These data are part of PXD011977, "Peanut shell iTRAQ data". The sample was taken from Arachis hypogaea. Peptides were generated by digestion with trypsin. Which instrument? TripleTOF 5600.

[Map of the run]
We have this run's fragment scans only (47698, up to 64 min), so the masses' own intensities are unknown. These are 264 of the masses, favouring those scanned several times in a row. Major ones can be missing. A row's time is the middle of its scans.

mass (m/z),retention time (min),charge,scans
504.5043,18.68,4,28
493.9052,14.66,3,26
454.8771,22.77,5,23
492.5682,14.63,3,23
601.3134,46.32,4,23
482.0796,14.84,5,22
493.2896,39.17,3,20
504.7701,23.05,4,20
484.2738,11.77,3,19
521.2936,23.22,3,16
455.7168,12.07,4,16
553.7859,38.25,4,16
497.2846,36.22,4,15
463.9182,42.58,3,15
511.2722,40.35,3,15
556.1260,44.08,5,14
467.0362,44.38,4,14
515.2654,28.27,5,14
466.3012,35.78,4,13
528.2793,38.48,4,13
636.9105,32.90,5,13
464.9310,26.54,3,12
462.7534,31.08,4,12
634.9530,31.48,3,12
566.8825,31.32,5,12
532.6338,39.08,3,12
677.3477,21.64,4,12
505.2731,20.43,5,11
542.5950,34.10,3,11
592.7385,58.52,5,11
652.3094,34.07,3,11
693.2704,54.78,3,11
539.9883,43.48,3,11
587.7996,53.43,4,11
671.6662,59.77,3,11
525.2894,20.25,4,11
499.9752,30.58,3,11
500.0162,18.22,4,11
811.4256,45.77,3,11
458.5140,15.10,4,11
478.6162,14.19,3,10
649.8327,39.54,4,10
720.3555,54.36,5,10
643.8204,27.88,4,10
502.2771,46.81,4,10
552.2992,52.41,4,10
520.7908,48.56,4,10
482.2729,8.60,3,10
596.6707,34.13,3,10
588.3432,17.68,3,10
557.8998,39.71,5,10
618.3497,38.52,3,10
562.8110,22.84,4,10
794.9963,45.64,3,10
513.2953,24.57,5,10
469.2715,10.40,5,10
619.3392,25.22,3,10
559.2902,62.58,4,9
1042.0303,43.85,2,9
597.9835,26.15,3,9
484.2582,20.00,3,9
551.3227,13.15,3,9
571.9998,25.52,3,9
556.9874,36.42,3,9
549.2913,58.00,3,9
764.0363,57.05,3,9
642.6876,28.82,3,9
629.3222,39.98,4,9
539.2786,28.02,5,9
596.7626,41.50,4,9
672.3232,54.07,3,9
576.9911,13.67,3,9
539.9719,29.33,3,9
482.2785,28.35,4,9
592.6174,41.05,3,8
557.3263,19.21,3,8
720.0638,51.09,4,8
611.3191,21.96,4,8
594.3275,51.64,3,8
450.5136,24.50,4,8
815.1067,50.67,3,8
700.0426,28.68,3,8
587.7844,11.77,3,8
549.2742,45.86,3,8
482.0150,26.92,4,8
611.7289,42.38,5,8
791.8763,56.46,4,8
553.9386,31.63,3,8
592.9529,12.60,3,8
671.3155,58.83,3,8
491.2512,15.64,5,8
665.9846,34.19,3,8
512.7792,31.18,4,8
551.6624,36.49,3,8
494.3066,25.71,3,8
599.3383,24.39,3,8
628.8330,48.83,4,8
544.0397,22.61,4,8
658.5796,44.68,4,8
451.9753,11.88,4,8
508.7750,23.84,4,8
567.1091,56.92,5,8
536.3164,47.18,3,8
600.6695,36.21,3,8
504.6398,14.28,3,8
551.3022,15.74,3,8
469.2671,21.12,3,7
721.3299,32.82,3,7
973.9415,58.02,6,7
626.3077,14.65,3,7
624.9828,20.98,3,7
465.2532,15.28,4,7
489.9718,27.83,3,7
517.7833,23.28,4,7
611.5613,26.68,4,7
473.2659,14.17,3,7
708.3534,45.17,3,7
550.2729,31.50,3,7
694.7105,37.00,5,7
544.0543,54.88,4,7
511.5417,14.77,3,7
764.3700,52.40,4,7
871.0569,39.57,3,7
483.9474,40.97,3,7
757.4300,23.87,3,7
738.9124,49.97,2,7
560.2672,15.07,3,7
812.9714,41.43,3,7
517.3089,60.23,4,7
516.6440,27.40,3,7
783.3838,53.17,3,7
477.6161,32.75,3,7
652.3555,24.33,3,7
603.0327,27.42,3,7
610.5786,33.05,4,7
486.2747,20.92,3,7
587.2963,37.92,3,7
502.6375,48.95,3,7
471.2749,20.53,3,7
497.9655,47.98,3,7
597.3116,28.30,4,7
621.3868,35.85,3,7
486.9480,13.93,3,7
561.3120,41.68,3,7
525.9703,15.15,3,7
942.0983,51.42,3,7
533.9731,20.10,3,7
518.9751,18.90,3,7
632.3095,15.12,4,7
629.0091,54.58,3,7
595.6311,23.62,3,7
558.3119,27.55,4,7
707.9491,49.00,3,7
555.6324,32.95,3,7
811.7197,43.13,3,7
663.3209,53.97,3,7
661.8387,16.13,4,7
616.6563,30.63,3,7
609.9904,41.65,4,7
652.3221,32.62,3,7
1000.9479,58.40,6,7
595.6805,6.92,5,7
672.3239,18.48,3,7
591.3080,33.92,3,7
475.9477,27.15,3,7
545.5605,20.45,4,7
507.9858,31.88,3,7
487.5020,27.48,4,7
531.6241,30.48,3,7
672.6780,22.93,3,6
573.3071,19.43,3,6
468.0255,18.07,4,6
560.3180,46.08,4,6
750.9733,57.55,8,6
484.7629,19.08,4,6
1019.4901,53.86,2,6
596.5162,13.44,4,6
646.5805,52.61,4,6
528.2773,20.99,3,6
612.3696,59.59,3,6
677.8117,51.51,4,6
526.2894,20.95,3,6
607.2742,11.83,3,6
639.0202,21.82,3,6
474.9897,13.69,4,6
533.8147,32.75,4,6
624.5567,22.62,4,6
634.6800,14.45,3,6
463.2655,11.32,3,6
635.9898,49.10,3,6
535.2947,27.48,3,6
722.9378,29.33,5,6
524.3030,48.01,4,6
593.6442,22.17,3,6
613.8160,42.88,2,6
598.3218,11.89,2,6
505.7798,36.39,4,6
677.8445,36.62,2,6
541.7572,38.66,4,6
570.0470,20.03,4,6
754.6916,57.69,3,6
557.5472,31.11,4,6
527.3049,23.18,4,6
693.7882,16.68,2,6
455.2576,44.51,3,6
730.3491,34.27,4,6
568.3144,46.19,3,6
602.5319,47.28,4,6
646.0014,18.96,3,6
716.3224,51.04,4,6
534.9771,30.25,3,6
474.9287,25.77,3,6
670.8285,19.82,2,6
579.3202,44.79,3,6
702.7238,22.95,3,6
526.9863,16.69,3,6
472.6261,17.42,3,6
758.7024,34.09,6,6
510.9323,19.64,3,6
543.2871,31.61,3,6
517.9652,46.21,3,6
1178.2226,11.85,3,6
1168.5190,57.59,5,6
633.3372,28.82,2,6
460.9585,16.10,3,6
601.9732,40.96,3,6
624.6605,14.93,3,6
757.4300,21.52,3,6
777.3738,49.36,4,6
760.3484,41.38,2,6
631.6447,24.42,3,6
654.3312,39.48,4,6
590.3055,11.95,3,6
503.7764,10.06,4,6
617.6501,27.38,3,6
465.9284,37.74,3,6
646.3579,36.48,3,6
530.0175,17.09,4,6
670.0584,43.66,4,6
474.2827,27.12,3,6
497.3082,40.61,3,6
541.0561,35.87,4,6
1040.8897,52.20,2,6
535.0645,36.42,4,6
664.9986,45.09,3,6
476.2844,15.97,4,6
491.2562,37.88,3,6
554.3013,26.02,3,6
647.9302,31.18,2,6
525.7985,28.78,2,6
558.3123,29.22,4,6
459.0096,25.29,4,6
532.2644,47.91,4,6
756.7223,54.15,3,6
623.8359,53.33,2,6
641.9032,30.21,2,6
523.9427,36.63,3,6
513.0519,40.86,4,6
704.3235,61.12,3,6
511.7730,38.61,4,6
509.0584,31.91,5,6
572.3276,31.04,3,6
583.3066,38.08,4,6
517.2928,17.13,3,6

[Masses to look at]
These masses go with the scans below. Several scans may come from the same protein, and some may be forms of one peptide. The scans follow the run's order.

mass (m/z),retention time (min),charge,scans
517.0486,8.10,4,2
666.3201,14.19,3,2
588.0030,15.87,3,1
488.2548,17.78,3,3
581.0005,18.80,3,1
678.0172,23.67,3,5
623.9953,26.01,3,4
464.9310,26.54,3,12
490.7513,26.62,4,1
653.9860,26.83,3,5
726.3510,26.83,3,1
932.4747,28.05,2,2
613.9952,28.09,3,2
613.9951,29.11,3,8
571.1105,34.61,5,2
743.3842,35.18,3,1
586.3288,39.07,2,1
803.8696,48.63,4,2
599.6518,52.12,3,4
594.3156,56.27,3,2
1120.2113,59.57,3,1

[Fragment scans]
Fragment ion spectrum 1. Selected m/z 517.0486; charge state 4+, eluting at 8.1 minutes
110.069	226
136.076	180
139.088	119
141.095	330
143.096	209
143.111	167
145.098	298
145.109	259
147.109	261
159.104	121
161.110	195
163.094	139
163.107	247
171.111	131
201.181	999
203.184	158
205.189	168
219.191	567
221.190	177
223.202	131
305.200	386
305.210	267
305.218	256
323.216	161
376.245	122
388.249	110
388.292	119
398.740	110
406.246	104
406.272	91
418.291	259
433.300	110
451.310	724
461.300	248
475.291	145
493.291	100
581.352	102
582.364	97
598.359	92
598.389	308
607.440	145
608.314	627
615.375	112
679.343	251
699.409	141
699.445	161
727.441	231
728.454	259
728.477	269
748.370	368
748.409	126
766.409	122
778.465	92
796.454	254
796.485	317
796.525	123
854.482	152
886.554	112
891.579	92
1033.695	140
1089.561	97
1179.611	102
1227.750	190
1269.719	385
Ions assigned: {"305.210": "cleaved tag", "398.740": "y4²⁺", "406.272": "b1", "433.300": "y1-H2O", "451.310": "y1", "475.291": "b2-H2O", "493.291": "b2", "581.352": "y2-NH3", "598.389": "y2", "608.314": "b3", "679.343": "b4", "699.445": "y3", "748.370": "b5-H2O", "766.409": "b5", "778.465": "y4-H2O", "796.485": "y4", "1269.719": "b7"}
Call: [iTRAQ8plex]-TSDASAK[iTRAQ8plex]PTFK[iTRAQ8plex]
Chance of being right: 99%

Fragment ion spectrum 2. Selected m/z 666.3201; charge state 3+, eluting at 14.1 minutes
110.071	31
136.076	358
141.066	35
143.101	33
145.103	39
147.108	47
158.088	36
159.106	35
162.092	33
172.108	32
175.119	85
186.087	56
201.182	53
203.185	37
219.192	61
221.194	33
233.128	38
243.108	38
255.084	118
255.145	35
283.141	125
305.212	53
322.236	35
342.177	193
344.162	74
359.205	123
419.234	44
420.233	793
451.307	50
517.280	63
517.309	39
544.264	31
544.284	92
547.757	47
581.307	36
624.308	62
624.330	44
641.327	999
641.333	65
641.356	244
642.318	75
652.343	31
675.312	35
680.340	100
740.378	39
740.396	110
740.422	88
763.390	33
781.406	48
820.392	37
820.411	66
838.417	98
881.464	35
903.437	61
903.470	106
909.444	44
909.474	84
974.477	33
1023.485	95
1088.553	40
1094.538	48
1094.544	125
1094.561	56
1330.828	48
Ions assigned: {"136.076": "Y immonium", "158.088": "y1-NH3", "175.119": "y1", "186.087": "int. AN", "243.108": "int. GAN", "283.141": "int. PGQ", "305.212": "cleaved tag", "342.177": "y3-NH3", "359.205": "y3", "420.233": "b1", "517.280": "b2", "544.284": "y5", "624.308": "y6-NH3", "641.333": "y6", "652.343": "a3", "680.340": "b3", "740.396": "y7", "763.390": "b4-H2O", "781.406": "b4", "820.411": "b5-H2O", "838.417": "b5", "881.464": "a6", "903.470": "y8", "909.474": "b6", "974.477": "y9", "1023.485": "b7", "1088.553": "y10", "1094.544": "b8"}
Call: [iTRAQ8plex]-DPYTGANAYVPGQPSR
Chance of being right: 99%

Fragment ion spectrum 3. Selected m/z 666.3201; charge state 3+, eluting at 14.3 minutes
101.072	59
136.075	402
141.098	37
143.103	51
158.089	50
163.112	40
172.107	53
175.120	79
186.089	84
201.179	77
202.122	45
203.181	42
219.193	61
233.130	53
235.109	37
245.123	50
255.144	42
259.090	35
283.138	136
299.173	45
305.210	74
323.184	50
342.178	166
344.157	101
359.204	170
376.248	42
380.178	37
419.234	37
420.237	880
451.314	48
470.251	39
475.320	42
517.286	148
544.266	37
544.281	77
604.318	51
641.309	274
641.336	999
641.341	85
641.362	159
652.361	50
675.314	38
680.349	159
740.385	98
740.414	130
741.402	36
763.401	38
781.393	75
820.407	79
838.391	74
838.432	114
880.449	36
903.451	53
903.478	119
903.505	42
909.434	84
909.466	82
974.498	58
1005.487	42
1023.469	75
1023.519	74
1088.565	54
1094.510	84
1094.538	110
The same precursor as scan 2 and at about the same time. Recurring here: that scan's b8, y1, y3, y5, y6, y8, y9 and y10.
Ions assigned: {"101.072": "Q immonium", "136.075": "Y immonium", "158.089": "y1-NH3", "175.120": "y1", "186.089": "int. AN", "235.109": "int. AY", "245.123": "y2-NH3", "283.138": "int. PGQ", "305.210": "cleaved tag", "342.178": "y3-NH3", "344.157": "int. TGAN", "359.204": "y3", "420.237": "b1", "470.251": "y4-NH3", "517.286": "b2", "544.281": "y5", "641.336": "y6", "652.361": "a3", "680.349": "b3", "740.414": "y7", "763.401": "b4-H2O", "781.393": "b4", "820.407": "b5-H2O", "838.432": "b5", "903.478": "y8", "909.466": "b6", "974.498": "y9", "1005.487": "b7-H2O", "1023.519": "b7", "1088.565": "y10", "1094.538": "b8"}
Call: [iTRAQ8plex]-DPYTGANAYVPGQPSR
Chance of being right: 99%

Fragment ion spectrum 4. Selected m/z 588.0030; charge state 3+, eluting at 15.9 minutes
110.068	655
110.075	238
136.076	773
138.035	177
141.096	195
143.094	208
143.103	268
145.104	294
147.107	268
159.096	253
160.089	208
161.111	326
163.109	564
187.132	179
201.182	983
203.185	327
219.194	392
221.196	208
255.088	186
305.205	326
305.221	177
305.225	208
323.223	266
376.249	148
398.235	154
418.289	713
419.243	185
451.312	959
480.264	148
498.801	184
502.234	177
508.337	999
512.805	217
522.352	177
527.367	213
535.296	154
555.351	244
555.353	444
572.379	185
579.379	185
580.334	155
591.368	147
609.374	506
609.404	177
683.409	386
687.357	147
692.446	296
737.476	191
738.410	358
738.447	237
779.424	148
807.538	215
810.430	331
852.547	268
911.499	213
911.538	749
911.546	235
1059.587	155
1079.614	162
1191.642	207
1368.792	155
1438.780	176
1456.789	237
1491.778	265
Ions assigned: {"110.068": "H immonium", "305.205": "y3²⁺", "418.289": "b1", "451.312": "y1", "508.337": "y2", "512.805": "b6²⁺", "527.367": "a2", "555.353": "b2", "591.368": "y3-H2O", "609.374": "y3", "683.409": "b3", "738.447": "y4", "911.538": "b5", "1079.614": "y7"}
Call: [iTRAQ8plex]-LHQLDIETGK[iTRAQ8plex]
Chance of being right: 99%

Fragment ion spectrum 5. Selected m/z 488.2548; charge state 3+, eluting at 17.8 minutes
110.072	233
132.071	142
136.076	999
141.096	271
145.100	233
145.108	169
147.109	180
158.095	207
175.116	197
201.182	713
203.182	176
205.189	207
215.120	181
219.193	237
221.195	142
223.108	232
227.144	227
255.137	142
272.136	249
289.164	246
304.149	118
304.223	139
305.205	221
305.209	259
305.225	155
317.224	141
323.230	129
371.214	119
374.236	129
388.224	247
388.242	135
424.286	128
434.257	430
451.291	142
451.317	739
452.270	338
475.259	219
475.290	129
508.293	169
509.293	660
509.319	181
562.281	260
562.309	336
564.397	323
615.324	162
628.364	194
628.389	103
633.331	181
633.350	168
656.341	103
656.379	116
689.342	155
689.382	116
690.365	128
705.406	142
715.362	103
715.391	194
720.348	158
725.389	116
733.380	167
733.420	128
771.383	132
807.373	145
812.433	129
Ions assigned: {"158.095": "y1-NH3", "175.116": "y1", "272.136": "y3-NH3", "289.164": "y3", "305.205": "cleaved tag", "388.224": "y4", "424.286": "a1", "452.270": "b1", "475.259": "y5", "509.293": "b2", "562.281": "y6", "615.324": "y7-H2O", "628.364": "a3", "633.331": "y7", "656.379": "b3", "720.348": "y8", "725.389": "b4-H2O", "807.373": "y9", "812.433": "b5-H2O"}
Call: [iTRAQ8plex]-FGFSSASSVGGR
Chance of being right: 99%

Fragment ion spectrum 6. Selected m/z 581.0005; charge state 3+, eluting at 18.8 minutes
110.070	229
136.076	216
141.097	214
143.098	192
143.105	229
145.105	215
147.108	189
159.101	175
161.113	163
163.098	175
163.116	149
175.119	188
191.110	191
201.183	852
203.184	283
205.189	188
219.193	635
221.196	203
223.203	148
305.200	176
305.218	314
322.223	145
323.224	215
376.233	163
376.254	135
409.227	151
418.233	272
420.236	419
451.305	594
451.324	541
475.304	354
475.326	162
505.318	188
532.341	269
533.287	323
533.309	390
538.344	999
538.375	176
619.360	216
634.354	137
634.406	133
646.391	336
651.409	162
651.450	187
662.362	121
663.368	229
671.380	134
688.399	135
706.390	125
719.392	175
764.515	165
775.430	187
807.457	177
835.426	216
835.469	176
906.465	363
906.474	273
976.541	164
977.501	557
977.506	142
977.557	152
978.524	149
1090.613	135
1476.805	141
Ions assigned: {"451.324": "y1", "505.318": "a2", "533.309": "b2", "538.344": "y2", "634.354": "a3", "634.406": "y3-NH3", "651.450": "y3", "662.362": "b3", "764.515": "y4", "775.430": "b4", "977.506": "b6", "978.524": "b6 13C", "1090.613": "b7"}
Call: [iTRAQ8plex]-LDELSDLLSK[iTRAQ8plex]
Chance of being right: 98%

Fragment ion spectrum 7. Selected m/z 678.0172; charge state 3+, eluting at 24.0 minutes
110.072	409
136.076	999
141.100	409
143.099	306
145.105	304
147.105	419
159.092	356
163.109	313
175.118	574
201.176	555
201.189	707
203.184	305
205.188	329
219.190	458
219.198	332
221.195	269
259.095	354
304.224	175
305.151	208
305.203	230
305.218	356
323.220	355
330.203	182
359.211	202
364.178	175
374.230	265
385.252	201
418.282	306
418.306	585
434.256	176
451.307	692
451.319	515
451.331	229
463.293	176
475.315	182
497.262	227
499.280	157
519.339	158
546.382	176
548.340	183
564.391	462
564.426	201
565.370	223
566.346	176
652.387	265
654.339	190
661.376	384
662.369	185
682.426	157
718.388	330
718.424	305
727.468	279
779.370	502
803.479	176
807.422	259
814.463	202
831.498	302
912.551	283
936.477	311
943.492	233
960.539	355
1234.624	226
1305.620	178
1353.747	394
Ions assigned: none made
Call: no peptide assigned

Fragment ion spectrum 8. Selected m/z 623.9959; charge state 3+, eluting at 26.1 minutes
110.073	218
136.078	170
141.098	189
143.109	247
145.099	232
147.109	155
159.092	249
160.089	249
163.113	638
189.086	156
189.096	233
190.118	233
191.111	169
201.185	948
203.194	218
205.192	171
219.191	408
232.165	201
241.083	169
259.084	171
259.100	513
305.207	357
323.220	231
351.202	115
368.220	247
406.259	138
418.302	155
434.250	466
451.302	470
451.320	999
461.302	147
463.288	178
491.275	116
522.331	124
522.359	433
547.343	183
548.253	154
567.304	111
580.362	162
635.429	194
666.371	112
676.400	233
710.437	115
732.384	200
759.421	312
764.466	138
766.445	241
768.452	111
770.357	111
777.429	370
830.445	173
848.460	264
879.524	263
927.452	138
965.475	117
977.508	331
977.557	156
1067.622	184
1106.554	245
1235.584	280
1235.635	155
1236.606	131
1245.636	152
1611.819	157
Ions assigned: {"305.207": "cleaved tag", "406.259": "a1", "434.250": "b1", "451.320": "y1", "522.359": "y2", "547.343": "b2", "635.429": "y3", "676.400": "b3", "759.421": "b4-H2O", "764.466": "y4", "777.429": "b4", "830.445": "b5-H2O", "848.460": "b5", "977.508": "b6", "1106.554": "b7", "1235.584": "b8", "1236.606": "b8 13C"}
Call: [iTRAQ8plex]-ELETAEEEIAK[iTRAQ8plex]
Chance of being right: 99%

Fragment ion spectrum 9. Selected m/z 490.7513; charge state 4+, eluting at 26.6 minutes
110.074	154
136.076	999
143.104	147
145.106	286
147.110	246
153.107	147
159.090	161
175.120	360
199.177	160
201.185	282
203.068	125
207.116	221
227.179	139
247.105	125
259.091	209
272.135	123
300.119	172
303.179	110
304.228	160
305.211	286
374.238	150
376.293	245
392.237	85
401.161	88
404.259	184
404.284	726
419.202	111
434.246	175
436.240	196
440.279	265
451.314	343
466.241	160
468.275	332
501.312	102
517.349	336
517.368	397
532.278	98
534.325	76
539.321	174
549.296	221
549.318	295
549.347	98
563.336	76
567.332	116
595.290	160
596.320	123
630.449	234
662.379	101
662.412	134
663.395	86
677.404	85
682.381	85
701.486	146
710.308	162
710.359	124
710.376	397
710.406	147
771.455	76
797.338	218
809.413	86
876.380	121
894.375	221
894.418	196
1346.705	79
Ions assigned: {"136.076": "Y immonium", "175.120": "y1", "300.119": "int. SDP", "303.179": "y2", "305.211": "cleaved tag", "376.293": "a1", "404.284": "b1", "466.241": "y3", "517.368": "b2", "595.290": "y4", "630.449": "b3", "701.486": "b4", "710.308": "y5", "797.338": "y6", "876.380": "y7-H2O", "894.375": "y7"}
Call: [iTRAQ8plex]-VILAYSDPSDEYQR
Chance of being right: 99%

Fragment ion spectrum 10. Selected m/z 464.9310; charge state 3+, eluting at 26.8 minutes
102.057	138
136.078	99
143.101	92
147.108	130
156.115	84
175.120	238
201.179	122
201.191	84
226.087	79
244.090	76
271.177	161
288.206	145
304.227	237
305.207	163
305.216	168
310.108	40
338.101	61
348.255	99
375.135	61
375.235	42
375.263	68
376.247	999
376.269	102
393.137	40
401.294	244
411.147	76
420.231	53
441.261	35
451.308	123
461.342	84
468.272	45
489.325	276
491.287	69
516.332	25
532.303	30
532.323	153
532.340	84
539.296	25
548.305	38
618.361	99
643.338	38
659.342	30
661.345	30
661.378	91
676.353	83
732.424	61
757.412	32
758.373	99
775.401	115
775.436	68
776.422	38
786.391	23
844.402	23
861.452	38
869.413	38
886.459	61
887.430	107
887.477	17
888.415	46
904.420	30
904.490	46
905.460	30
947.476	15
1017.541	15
Ions assigned: {"102.057": "E immonium", "175.120": "y1", "226.087": "int. EN-H2O", "244.090": "int. EN", "271.177": "y2-NH3", "288.206": "y2", "305.216": "cleaved tag", "348.255": "a1", "375.135": "int. NEM", "376.247": "b1", "401.294": "y3", "461.342": "a2", "489.325": "b2", "532.323": "y4", "618.361": "b3", "643.338": "y5-H2O", "661.378": "y5", "732.424": "b4", "757.412": "y6-H2O", "758.373": "y6-NH3", "775.401": "y6", "844.402": "b5-NH3", "861.452": "b5", "886.459": "y7-H2O", "887.430": "y7-NH3", "887.477": "y7-H2O 13C", "904.490": "y7", "1017.541": "y8"}
Call: [iTRAQ8plex]-ALENEMLLR
Chance of being right: 99%

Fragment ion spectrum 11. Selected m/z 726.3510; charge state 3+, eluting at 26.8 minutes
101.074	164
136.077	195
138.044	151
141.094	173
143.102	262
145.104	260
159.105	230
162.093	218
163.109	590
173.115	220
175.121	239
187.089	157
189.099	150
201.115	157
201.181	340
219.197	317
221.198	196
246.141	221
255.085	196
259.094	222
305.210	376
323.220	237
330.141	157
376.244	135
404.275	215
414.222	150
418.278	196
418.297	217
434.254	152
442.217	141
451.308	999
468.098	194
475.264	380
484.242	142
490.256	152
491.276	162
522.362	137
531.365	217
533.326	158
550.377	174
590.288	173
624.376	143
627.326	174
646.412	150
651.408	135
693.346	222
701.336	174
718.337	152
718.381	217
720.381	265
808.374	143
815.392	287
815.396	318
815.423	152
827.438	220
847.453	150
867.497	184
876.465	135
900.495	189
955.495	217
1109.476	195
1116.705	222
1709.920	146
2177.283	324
Ions assigned: {"101.074": "Q immonium", "175.121": "y1", "305.210": "cleaved tag", "414.222": "y7²⁺", "490.256": "y4", "627.326": "y5", "693.346": "b3", "720.381": "p-H2O³⁺", "808.374": "b4", "827.438": "y7", "955.495": "y8", "1109.476": "b7"}
Call: [iTRAQ8plex]-SWN[Deamidated]DVSDIQSLHSLDR
Chance of being right: 85%
Competing matches: other - 15%

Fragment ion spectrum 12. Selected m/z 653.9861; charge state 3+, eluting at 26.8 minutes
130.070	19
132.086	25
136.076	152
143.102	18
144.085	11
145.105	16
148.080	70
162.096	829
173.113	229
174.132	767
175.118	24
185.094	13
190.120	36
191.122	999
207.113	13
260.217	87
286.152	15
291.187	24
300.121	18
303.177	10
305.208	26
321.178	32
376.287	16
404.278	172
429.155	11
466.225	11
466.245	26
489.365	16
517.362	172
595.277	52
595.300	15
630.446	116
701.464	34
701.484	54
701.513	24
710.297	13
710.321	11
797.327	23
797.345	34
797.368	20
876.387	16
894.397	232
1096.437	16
Same neutral mass as scan 9, in a different charge state and at about the same time. Recurring here: that scan's b3, b4, y1, y2, y3, y4, y5 and y6.
Ions assigned: {"136.076": "Y immonium", "175.118": "y1", "286.152": "y2-NH3", "300.121": "int. SDP", "303.177": "y2", "305.208": "cleaved tag", "376.287": "a1", "404.278": "b1", "429.155": "int. PSDE", "466.245": "y3", "489.365": "a2", "517.362": "b2", "595.277": "y4", "630.446": "b3", "701.484": "b4", "710.321": "y5", "797.345": "y6", "876.387": "y7-H2O", "894.397": "y7", "1096.437": "y9"}
Call: [iTRAQ8plex]-VILAYSDPSDEYQR
Chance of being right: 99%

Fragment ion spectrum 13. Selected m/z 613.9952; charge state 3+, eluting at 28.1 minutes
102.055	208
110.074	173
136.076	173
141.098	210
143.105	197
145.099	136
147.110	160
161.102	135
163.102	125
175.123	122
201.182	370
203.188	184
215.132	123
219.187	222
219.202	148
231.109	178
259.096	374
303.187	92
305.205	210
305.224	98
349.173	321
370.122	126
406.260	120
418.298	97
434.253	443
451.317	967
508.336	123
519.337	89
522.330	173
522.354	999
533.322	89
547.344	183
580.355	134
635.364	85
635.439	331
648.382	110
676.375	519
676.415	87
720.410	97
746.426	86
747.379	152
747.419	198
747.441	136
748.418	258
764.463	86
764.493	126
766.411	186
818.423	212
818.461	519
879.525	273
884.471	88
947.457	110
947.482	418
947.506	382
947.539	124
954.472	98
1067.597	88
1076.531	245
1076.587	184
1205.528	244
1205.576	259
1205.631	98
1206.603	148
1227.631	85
Ions assigned: {"102.055": "E immonium", "259.096": "int. EE", "406.260": "a1", "434.253": "b1", "451.317": "y1", "519.337": "a2", "522.354": "y2", "547.344": "b2", "635.439": "y3", "648.382": "a3", "676.375": "b3", "747.419": "b4", "747.441": "y4-NH3", "764.493": "y4", "818.461": "b5", "947.506": "b6", "1076.531": "b7", "1076.587": "y7-NH3", "1205.576": "b8"}
Call: [iTRAQ8plex]-ELEAAEEEIAK[iTRAQ8plex]
Chance of being right: 99%

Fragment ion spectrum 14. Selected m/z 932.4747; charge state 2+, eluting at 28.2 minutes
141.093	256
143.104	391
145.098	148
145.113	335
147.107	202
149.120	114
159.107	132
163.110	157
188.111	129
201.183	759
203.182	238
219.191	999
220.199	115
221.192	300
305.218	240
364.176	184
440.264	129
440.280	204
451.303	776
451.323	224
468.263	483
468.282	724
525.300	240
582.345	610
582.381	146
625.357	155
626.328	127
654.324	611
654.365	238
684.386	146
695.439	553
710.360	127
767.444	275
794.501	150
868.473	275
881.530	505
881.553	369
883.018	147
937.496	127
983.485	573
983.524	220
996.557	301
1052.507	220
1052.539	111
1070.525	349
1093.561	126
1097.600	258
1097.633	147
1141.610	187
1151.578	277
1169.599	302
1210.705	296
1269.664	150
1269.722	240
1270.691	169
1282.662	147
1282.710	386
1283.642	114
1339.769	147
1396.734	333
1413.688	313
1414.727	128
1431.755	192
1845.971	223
Ions assigned: none made
Call: no peptide assigned

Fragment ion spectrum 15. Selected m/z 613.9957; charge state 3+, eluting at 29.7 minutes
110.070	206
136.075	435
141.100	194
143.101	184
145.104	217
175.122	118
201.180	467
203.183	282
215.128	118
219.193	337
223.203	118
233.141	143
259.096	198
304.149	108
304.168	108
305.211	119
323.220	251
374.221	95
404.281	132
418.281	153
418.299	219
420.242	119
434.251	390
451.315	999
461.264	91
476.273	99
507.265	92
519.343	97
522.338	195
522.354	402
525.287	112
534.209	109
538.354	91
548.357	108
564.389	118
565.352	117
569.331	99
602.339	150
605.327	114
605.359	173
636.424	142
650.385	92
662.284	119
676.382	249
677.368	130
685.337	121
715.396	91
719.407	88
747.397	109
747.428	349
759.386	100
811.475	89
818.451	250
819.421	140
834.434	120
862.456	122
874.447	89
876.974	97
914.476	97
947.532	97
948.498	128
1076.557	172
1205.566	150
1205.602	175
The same precursor as scan 13, but 2 min later. The peaks in common include scan 13's b1, b3, b4, b5, b8, y1 and y2.
Ions assigned: {"305.211": "cleaved tag", "374.221": "y4-NH3²⁺", "434.251": "b1", "451.315": "y1", "519.343": "a2", "522.354": "y2", "676.382": "b3", "747.428": "b4", "818.451": "b5", "947.532": "b6", "1076.557": "b7", "1205.602": "b8"}
Call: [iTRAQ8plex]-ELEAAEEEIAK[iTRAQ8plex]
Chance of being right: 99%

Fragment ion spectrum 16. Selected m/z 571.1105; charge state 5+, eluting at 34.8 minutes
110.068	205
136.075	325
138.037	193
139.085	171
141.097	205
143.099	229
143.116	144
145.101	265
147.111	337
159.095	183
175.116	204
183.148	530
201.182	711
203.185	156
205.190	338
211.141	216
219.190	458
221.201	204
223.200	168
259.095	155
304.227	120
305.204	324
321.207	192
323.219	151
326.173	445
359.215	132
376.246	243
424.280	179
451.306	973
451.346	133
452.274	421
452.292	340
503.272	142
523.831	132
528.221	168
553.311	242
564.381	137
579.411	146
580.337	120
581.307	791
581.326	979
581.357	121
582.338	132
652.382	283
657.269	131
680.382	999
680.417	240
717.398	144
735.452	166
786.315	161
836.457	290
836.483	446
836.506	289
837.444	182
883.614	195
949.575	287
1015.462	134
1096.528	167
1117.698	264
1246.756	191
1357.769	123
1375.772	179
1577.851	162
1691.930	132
Ions assigned: {"136.075": "Y immonium", "305.204": "cleaved tag", "326.173": "int. PLD", "424.280": "a1", "451.306": "y1", "452.274": "b1", "523.831": "y3²⁺", "528.221": "int. PLDSD", "553.311": "a2", "581.326": "b2", "582.338": "b2 13C", "652.382": "a3", "657.269": "int. PLDSDE", "680.382": "b3", "836.483": "b5", "883.614": "y2", "949.575": "b6", "1117.698": "y4", "1246.756": "y5", "1357.769": "y6-H2O", "1375.772": "y6", "1577.851": "y8"}
Call: [iTRAQ8plex]-FEVVGIPLDSDEEAYK[iTRAQ8plex]K[iTRAQ8plex]
Chance of being right: 75%
Competing matches: [iTRAQ8plex]-FEVVGIPLDSDEESFK[iTRAQ8plex]K[iTRAQ8plex] - 25%

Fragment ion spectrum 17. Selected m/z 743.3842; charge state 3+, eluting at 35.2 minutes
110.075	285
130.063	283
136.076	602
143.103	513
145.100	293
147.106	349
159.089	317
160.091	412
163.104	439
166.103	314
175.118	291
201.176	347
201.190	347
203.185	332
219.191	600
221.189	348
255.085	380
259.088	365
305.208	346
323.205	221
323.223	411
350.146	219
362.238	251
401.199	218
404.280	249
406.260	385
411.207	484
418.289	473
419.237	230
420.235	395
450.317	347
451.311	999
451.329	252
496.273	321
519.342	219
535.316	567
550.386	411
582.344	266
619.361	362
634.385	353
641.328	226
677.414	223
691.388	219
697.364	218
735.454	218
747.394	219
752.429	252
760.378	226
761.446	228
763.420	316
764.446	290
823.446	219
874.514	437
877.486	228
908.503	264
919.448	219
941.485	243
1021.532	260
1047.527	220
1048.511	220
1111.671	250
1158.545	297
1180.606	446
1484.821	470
Ions assigned: none made
Call: none found

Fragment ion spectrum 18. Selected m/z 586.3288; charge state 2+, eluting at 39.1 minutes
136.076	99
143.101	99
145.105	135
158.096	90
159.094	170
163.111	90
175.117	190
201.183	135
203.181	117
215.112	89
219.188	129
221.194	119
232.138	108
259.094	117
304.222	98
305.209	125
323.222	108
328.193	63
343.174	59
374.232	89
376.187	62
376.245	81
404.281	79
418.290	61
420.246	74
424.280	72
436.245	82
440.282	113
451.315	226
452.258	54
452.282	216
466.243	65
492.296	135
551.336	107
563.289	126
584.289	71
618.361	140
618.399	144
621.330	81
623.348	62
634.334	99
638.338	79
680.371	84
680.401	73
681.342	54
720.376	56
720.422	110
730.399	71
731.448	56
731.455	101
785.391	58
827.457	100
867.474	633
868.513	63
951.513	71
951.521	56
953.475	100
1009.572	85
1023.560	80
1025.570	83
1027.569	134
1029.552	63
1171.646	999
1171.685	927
Ions assigned: {"158.096": "y1-NH3", "175.117": "y1", "215.112": "y2-NH3", "232.138": "y2", "305.209": "cleaved tag", "328.193": "y3-NH3", "424.280": "a1", "452.282": "b1", "492.296": "y4", "551.336": "b2", "621.330": "y5", "680.401": "b3", "720.422": "y6", "827.457": "b4", "1171.685": "p"}
Call: [iTRAQ8plex]-FVEFLGR
Chance of being right: 99%

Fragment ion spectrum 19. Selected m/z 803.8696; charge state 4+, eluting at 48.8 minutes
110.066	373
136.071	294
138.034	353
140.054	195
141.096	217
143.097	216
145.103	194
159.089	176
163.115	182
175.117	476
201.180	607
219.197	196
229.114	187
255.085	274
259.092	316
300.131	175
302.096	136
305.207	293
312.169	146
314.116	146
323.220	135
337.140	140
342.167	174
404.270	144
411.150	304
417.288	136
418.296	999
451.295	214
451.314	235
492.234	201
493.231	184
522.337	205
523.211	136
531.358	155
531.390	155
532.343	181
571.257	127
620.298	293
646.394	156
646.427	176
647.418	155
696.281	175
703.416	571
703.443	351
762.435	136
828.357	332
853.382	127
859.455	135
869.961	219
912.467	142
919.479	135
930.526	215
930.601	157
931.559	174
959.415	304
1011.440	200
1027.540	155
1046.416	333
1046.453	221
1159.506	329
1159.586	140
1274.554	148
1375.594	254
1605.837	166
Ions assigned: none made
Call: unassigned

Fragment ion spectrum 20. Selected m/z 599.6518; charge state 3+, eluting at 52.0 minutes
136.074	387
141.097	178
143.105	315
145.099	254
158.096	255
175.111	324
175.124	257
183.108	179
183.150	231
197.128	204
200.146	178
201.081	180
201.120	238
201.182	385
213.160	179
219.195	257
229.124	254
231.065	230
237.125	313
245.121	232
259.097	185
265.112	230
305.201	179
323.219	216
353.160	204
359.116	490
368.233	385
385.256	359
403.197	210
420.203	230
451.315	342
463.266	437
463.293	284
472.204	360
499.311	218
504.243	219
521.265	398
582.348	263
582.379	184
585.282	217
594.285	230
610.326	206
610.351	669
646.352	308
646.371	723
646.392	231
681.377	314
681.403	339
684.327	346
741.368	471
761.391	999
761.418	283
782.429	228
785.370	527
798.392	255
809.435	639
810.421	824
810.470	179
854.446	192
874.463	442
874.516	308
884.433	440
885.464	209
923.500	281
Ions assigned: {"158.096": "y1-NH3", "175.124": "y1", "368.233": "y3-NH3", "385.256": "y3", "463.293": "b2", "499.311": "y4", "582.348": "a3", "610.351": "b3", "646.371": "y5", "681.377": "b4", "761.391": "y6", "782.429": "a5", "810.421": "b5", "874.463": "y7", "923.500": "b6"}
Call: [iTRAQ8plex]-TGFAELIDFNPIR
Chance of being right: 99%

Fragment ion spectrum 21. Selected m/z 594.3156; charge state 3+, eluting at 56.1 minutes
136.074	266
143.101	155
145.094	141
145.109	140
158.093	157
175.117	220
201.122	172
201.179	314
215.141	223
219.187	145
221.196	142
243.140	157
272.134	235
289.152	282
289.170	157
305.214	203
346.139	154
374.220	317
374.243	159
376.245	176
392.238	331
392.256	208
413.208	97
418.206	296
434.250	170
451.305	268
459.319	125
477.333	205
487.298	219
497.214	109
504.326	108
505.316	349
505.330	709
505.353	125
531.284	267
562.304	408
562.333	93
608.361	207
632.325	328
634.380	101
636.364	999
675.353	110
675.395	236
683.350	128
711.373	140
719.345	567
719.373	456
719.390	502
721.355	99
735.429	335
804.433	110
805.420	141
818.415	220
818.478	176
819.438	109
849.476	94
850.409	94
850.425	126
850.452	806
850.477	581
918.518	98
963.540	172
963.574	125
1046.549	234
Ions assigned: {"158.093": "y1-NH3", "175.117": "y1", "215.141": "int. TL", "272.134": "y2-NH3", "289.170": "y2", "305.214": "cleaved tag", "346.139": "int. MVD", "392.238": "b1", "418.206": "y3", "477.333": "a2", "487.298": "b2-H2O", "505.330": "b2", "531.284": "y4", "608.361": "a3", "632.325": "y5", "636.364": "b3", "719.373": "y6", "735.429": "b4", "818.415": "y7", "850.452": "b5", "963.540": "b6", "1046.549": "y9"}
Call: [iTRAQ8plex]-SLMVDLVSTLENR
Chance of being right: 99%

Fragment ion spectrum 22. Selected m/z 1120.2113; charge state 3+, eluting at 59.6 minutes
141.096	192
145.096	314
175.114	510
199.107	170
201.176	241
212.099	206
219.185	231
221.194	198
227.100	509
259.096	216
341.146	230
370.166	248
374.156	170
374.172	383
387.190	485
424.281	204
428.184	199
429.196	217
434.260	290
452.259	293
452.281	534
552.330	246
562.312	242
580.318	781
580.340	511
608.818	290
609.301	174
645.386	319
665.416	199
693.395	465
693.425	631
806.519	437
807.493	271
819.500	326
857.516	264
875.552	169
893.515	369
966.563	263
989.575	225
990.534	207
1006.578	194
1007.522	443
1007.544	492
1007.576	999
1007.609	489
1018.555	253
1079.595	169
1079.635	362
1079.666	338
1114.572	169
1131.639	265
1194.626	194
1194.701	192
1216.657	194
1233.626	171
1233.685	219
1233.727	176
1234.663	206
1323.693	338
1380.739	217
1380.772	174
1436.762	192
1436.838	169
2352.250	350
Ions assigned: {"434.260": "b1", "562.312": "b2", "1018.555": "b6", "1131.639": "b7"}
Call: [iTRAQ8plex]-EQTLNQLLTEM[Oxidation]DGFDSNSAVIVLGATNR picked at isotope +2
Chance of being right: 25%
Competing matches: [iTRAQ8plex]-EQTLNQLLTEM[Oxidation]DGFDSNSAVIVLGATN[Deamidated]R picked at isotope +1 - 25%; [iTRAQ8plex]-ELLGFNTQDQC[Carbamidomethyl]ISVAPEALSRHNNGQR - 15%; [iTRAQ8plex]-EQTLNQLLTEM[Oxidation]DGFDSN[Deamidated]SAVIVLGATNR picked at isotope +1 - 5%; other - 30%

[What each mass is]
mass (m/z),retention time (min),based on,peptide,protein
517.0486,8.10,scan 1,[iTRAQ8plex]-TSDASAK[iTRAQ8plex]PTFK[iTRAQ8plex],Phospholipase A-2-activating protein (A0A445A8S8)
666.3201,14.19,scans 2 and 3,[iTRAQ8plex]-DPYTGANAYVPGQPSR,Phospholipase A-2-activating protein (A0A445A8S8)
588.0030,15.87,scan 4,[iTRAQ8plex]-LHQLDIETGK[iTRAQ8plex],Uncharacterized protein (A0A445B6X0)
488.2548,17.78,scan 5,[iTRAQ8plex]-FGFSSASSVGGR,Legume lectin domain-containing protein (A0A445BCS5)
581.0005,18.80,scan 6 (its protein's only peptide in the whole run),[iTRAQ8plex]-LDELSDLLSK[iTRAQ8plex],DYW domain-containing protein (A0A445CPL0) (rests on one peptide)
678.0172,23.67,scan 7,no label,-
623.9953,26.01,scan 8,[iTRAQ8plex]-ELETAEEEIAK[iTRAQ8plex],a variant or close relative of protein-disulfide reductase (A0A445DPK4)
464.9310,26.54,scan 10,[iTRAQ8plex]-ALENEMLLR,Sucrose synthase (A0A444YIE4)
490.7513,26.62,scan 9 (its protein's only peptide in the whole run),[iTRAQ8plex]-VILAYSDPSDEYQR,Ricin B lectin domain-containing protein (A0A444YRM3) (rests on one peptide)
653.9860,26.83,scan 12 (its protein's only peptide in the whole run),[iTRAQ8plex]-VILAYSDPSDEYQR,Ricin B lectin domain-containing protein (A0A444YRM3) (rests on one peptide)
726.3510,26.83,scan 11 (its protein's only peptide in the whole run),[iTRAQ8plex]-SWN[Deamidated]DVSDIQSLHSLDR,Protein NRT1/ PTR FAMILY 4.6 (A0A444ZV86) (rests on one peptide)
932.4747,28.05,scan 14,no label,-
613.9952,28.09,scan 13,[iTRAQ8plex]-ELEAAEEEIAK[iTRAQ8plex],protein-disulfide reductase (A0A445DPK4)
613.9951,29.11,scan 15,[iTRAQ8plex]-ELEAAEEEIAK[iTRAQ8plex],protein-disulfide reductase (A0A445DPK4)
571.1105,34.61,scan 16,[iTRAQ8plex]-FEVVGIPLDSDEEAYK[iTRAQ8plex]K[iTRAQ8plex] (uncertain),"protein-disulfide reductase (A0A445DPK4), if the peptide is right"
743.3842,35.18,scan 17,no label,-
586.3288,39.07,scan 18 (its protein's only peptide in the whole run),[iTRAQ8plex]-FVEFLGR,Importin subunit alpha (A0A444YJK2) (rests on one peptide)
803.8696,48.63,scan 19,no label,-
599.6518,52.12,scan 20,[iTRAQ8plex]-TGFAELIDFNPIR,Galactokinase (A0A445EM30)
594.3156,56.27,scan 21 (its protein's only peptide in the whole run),[iTRAQ8plex]-SLMVDLVSTLENR,red chlorophyll catabolite reductase (A0A444YFJ2) (rests on one peptide)
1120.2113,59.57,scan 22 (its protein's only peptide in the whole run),[iTRAQ8plex]-EQTLNQLLTEM[Oxidation]DGFDSNSAVIVLGATNR picked at isotope +2 (only a guess),"AAA+ ATPase domain-containing protein (A0A445C7Y3), if the peptide is right (rests on one peptide)"

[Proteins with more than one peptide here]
- Scans 1, 2 and 3: 2 peptides of Phospholipase A-2-activating protein (Ahy_B03g068150, A0A445A8S8). These scans cover residues 545-571 of its 846 residues.
- Scans 8, 13 and 15: 2 peptides of protein-disulfide reductase (Ahy_A03g011098, A0A445DPK4) or of its close relatives. Scan 16 may belong here too.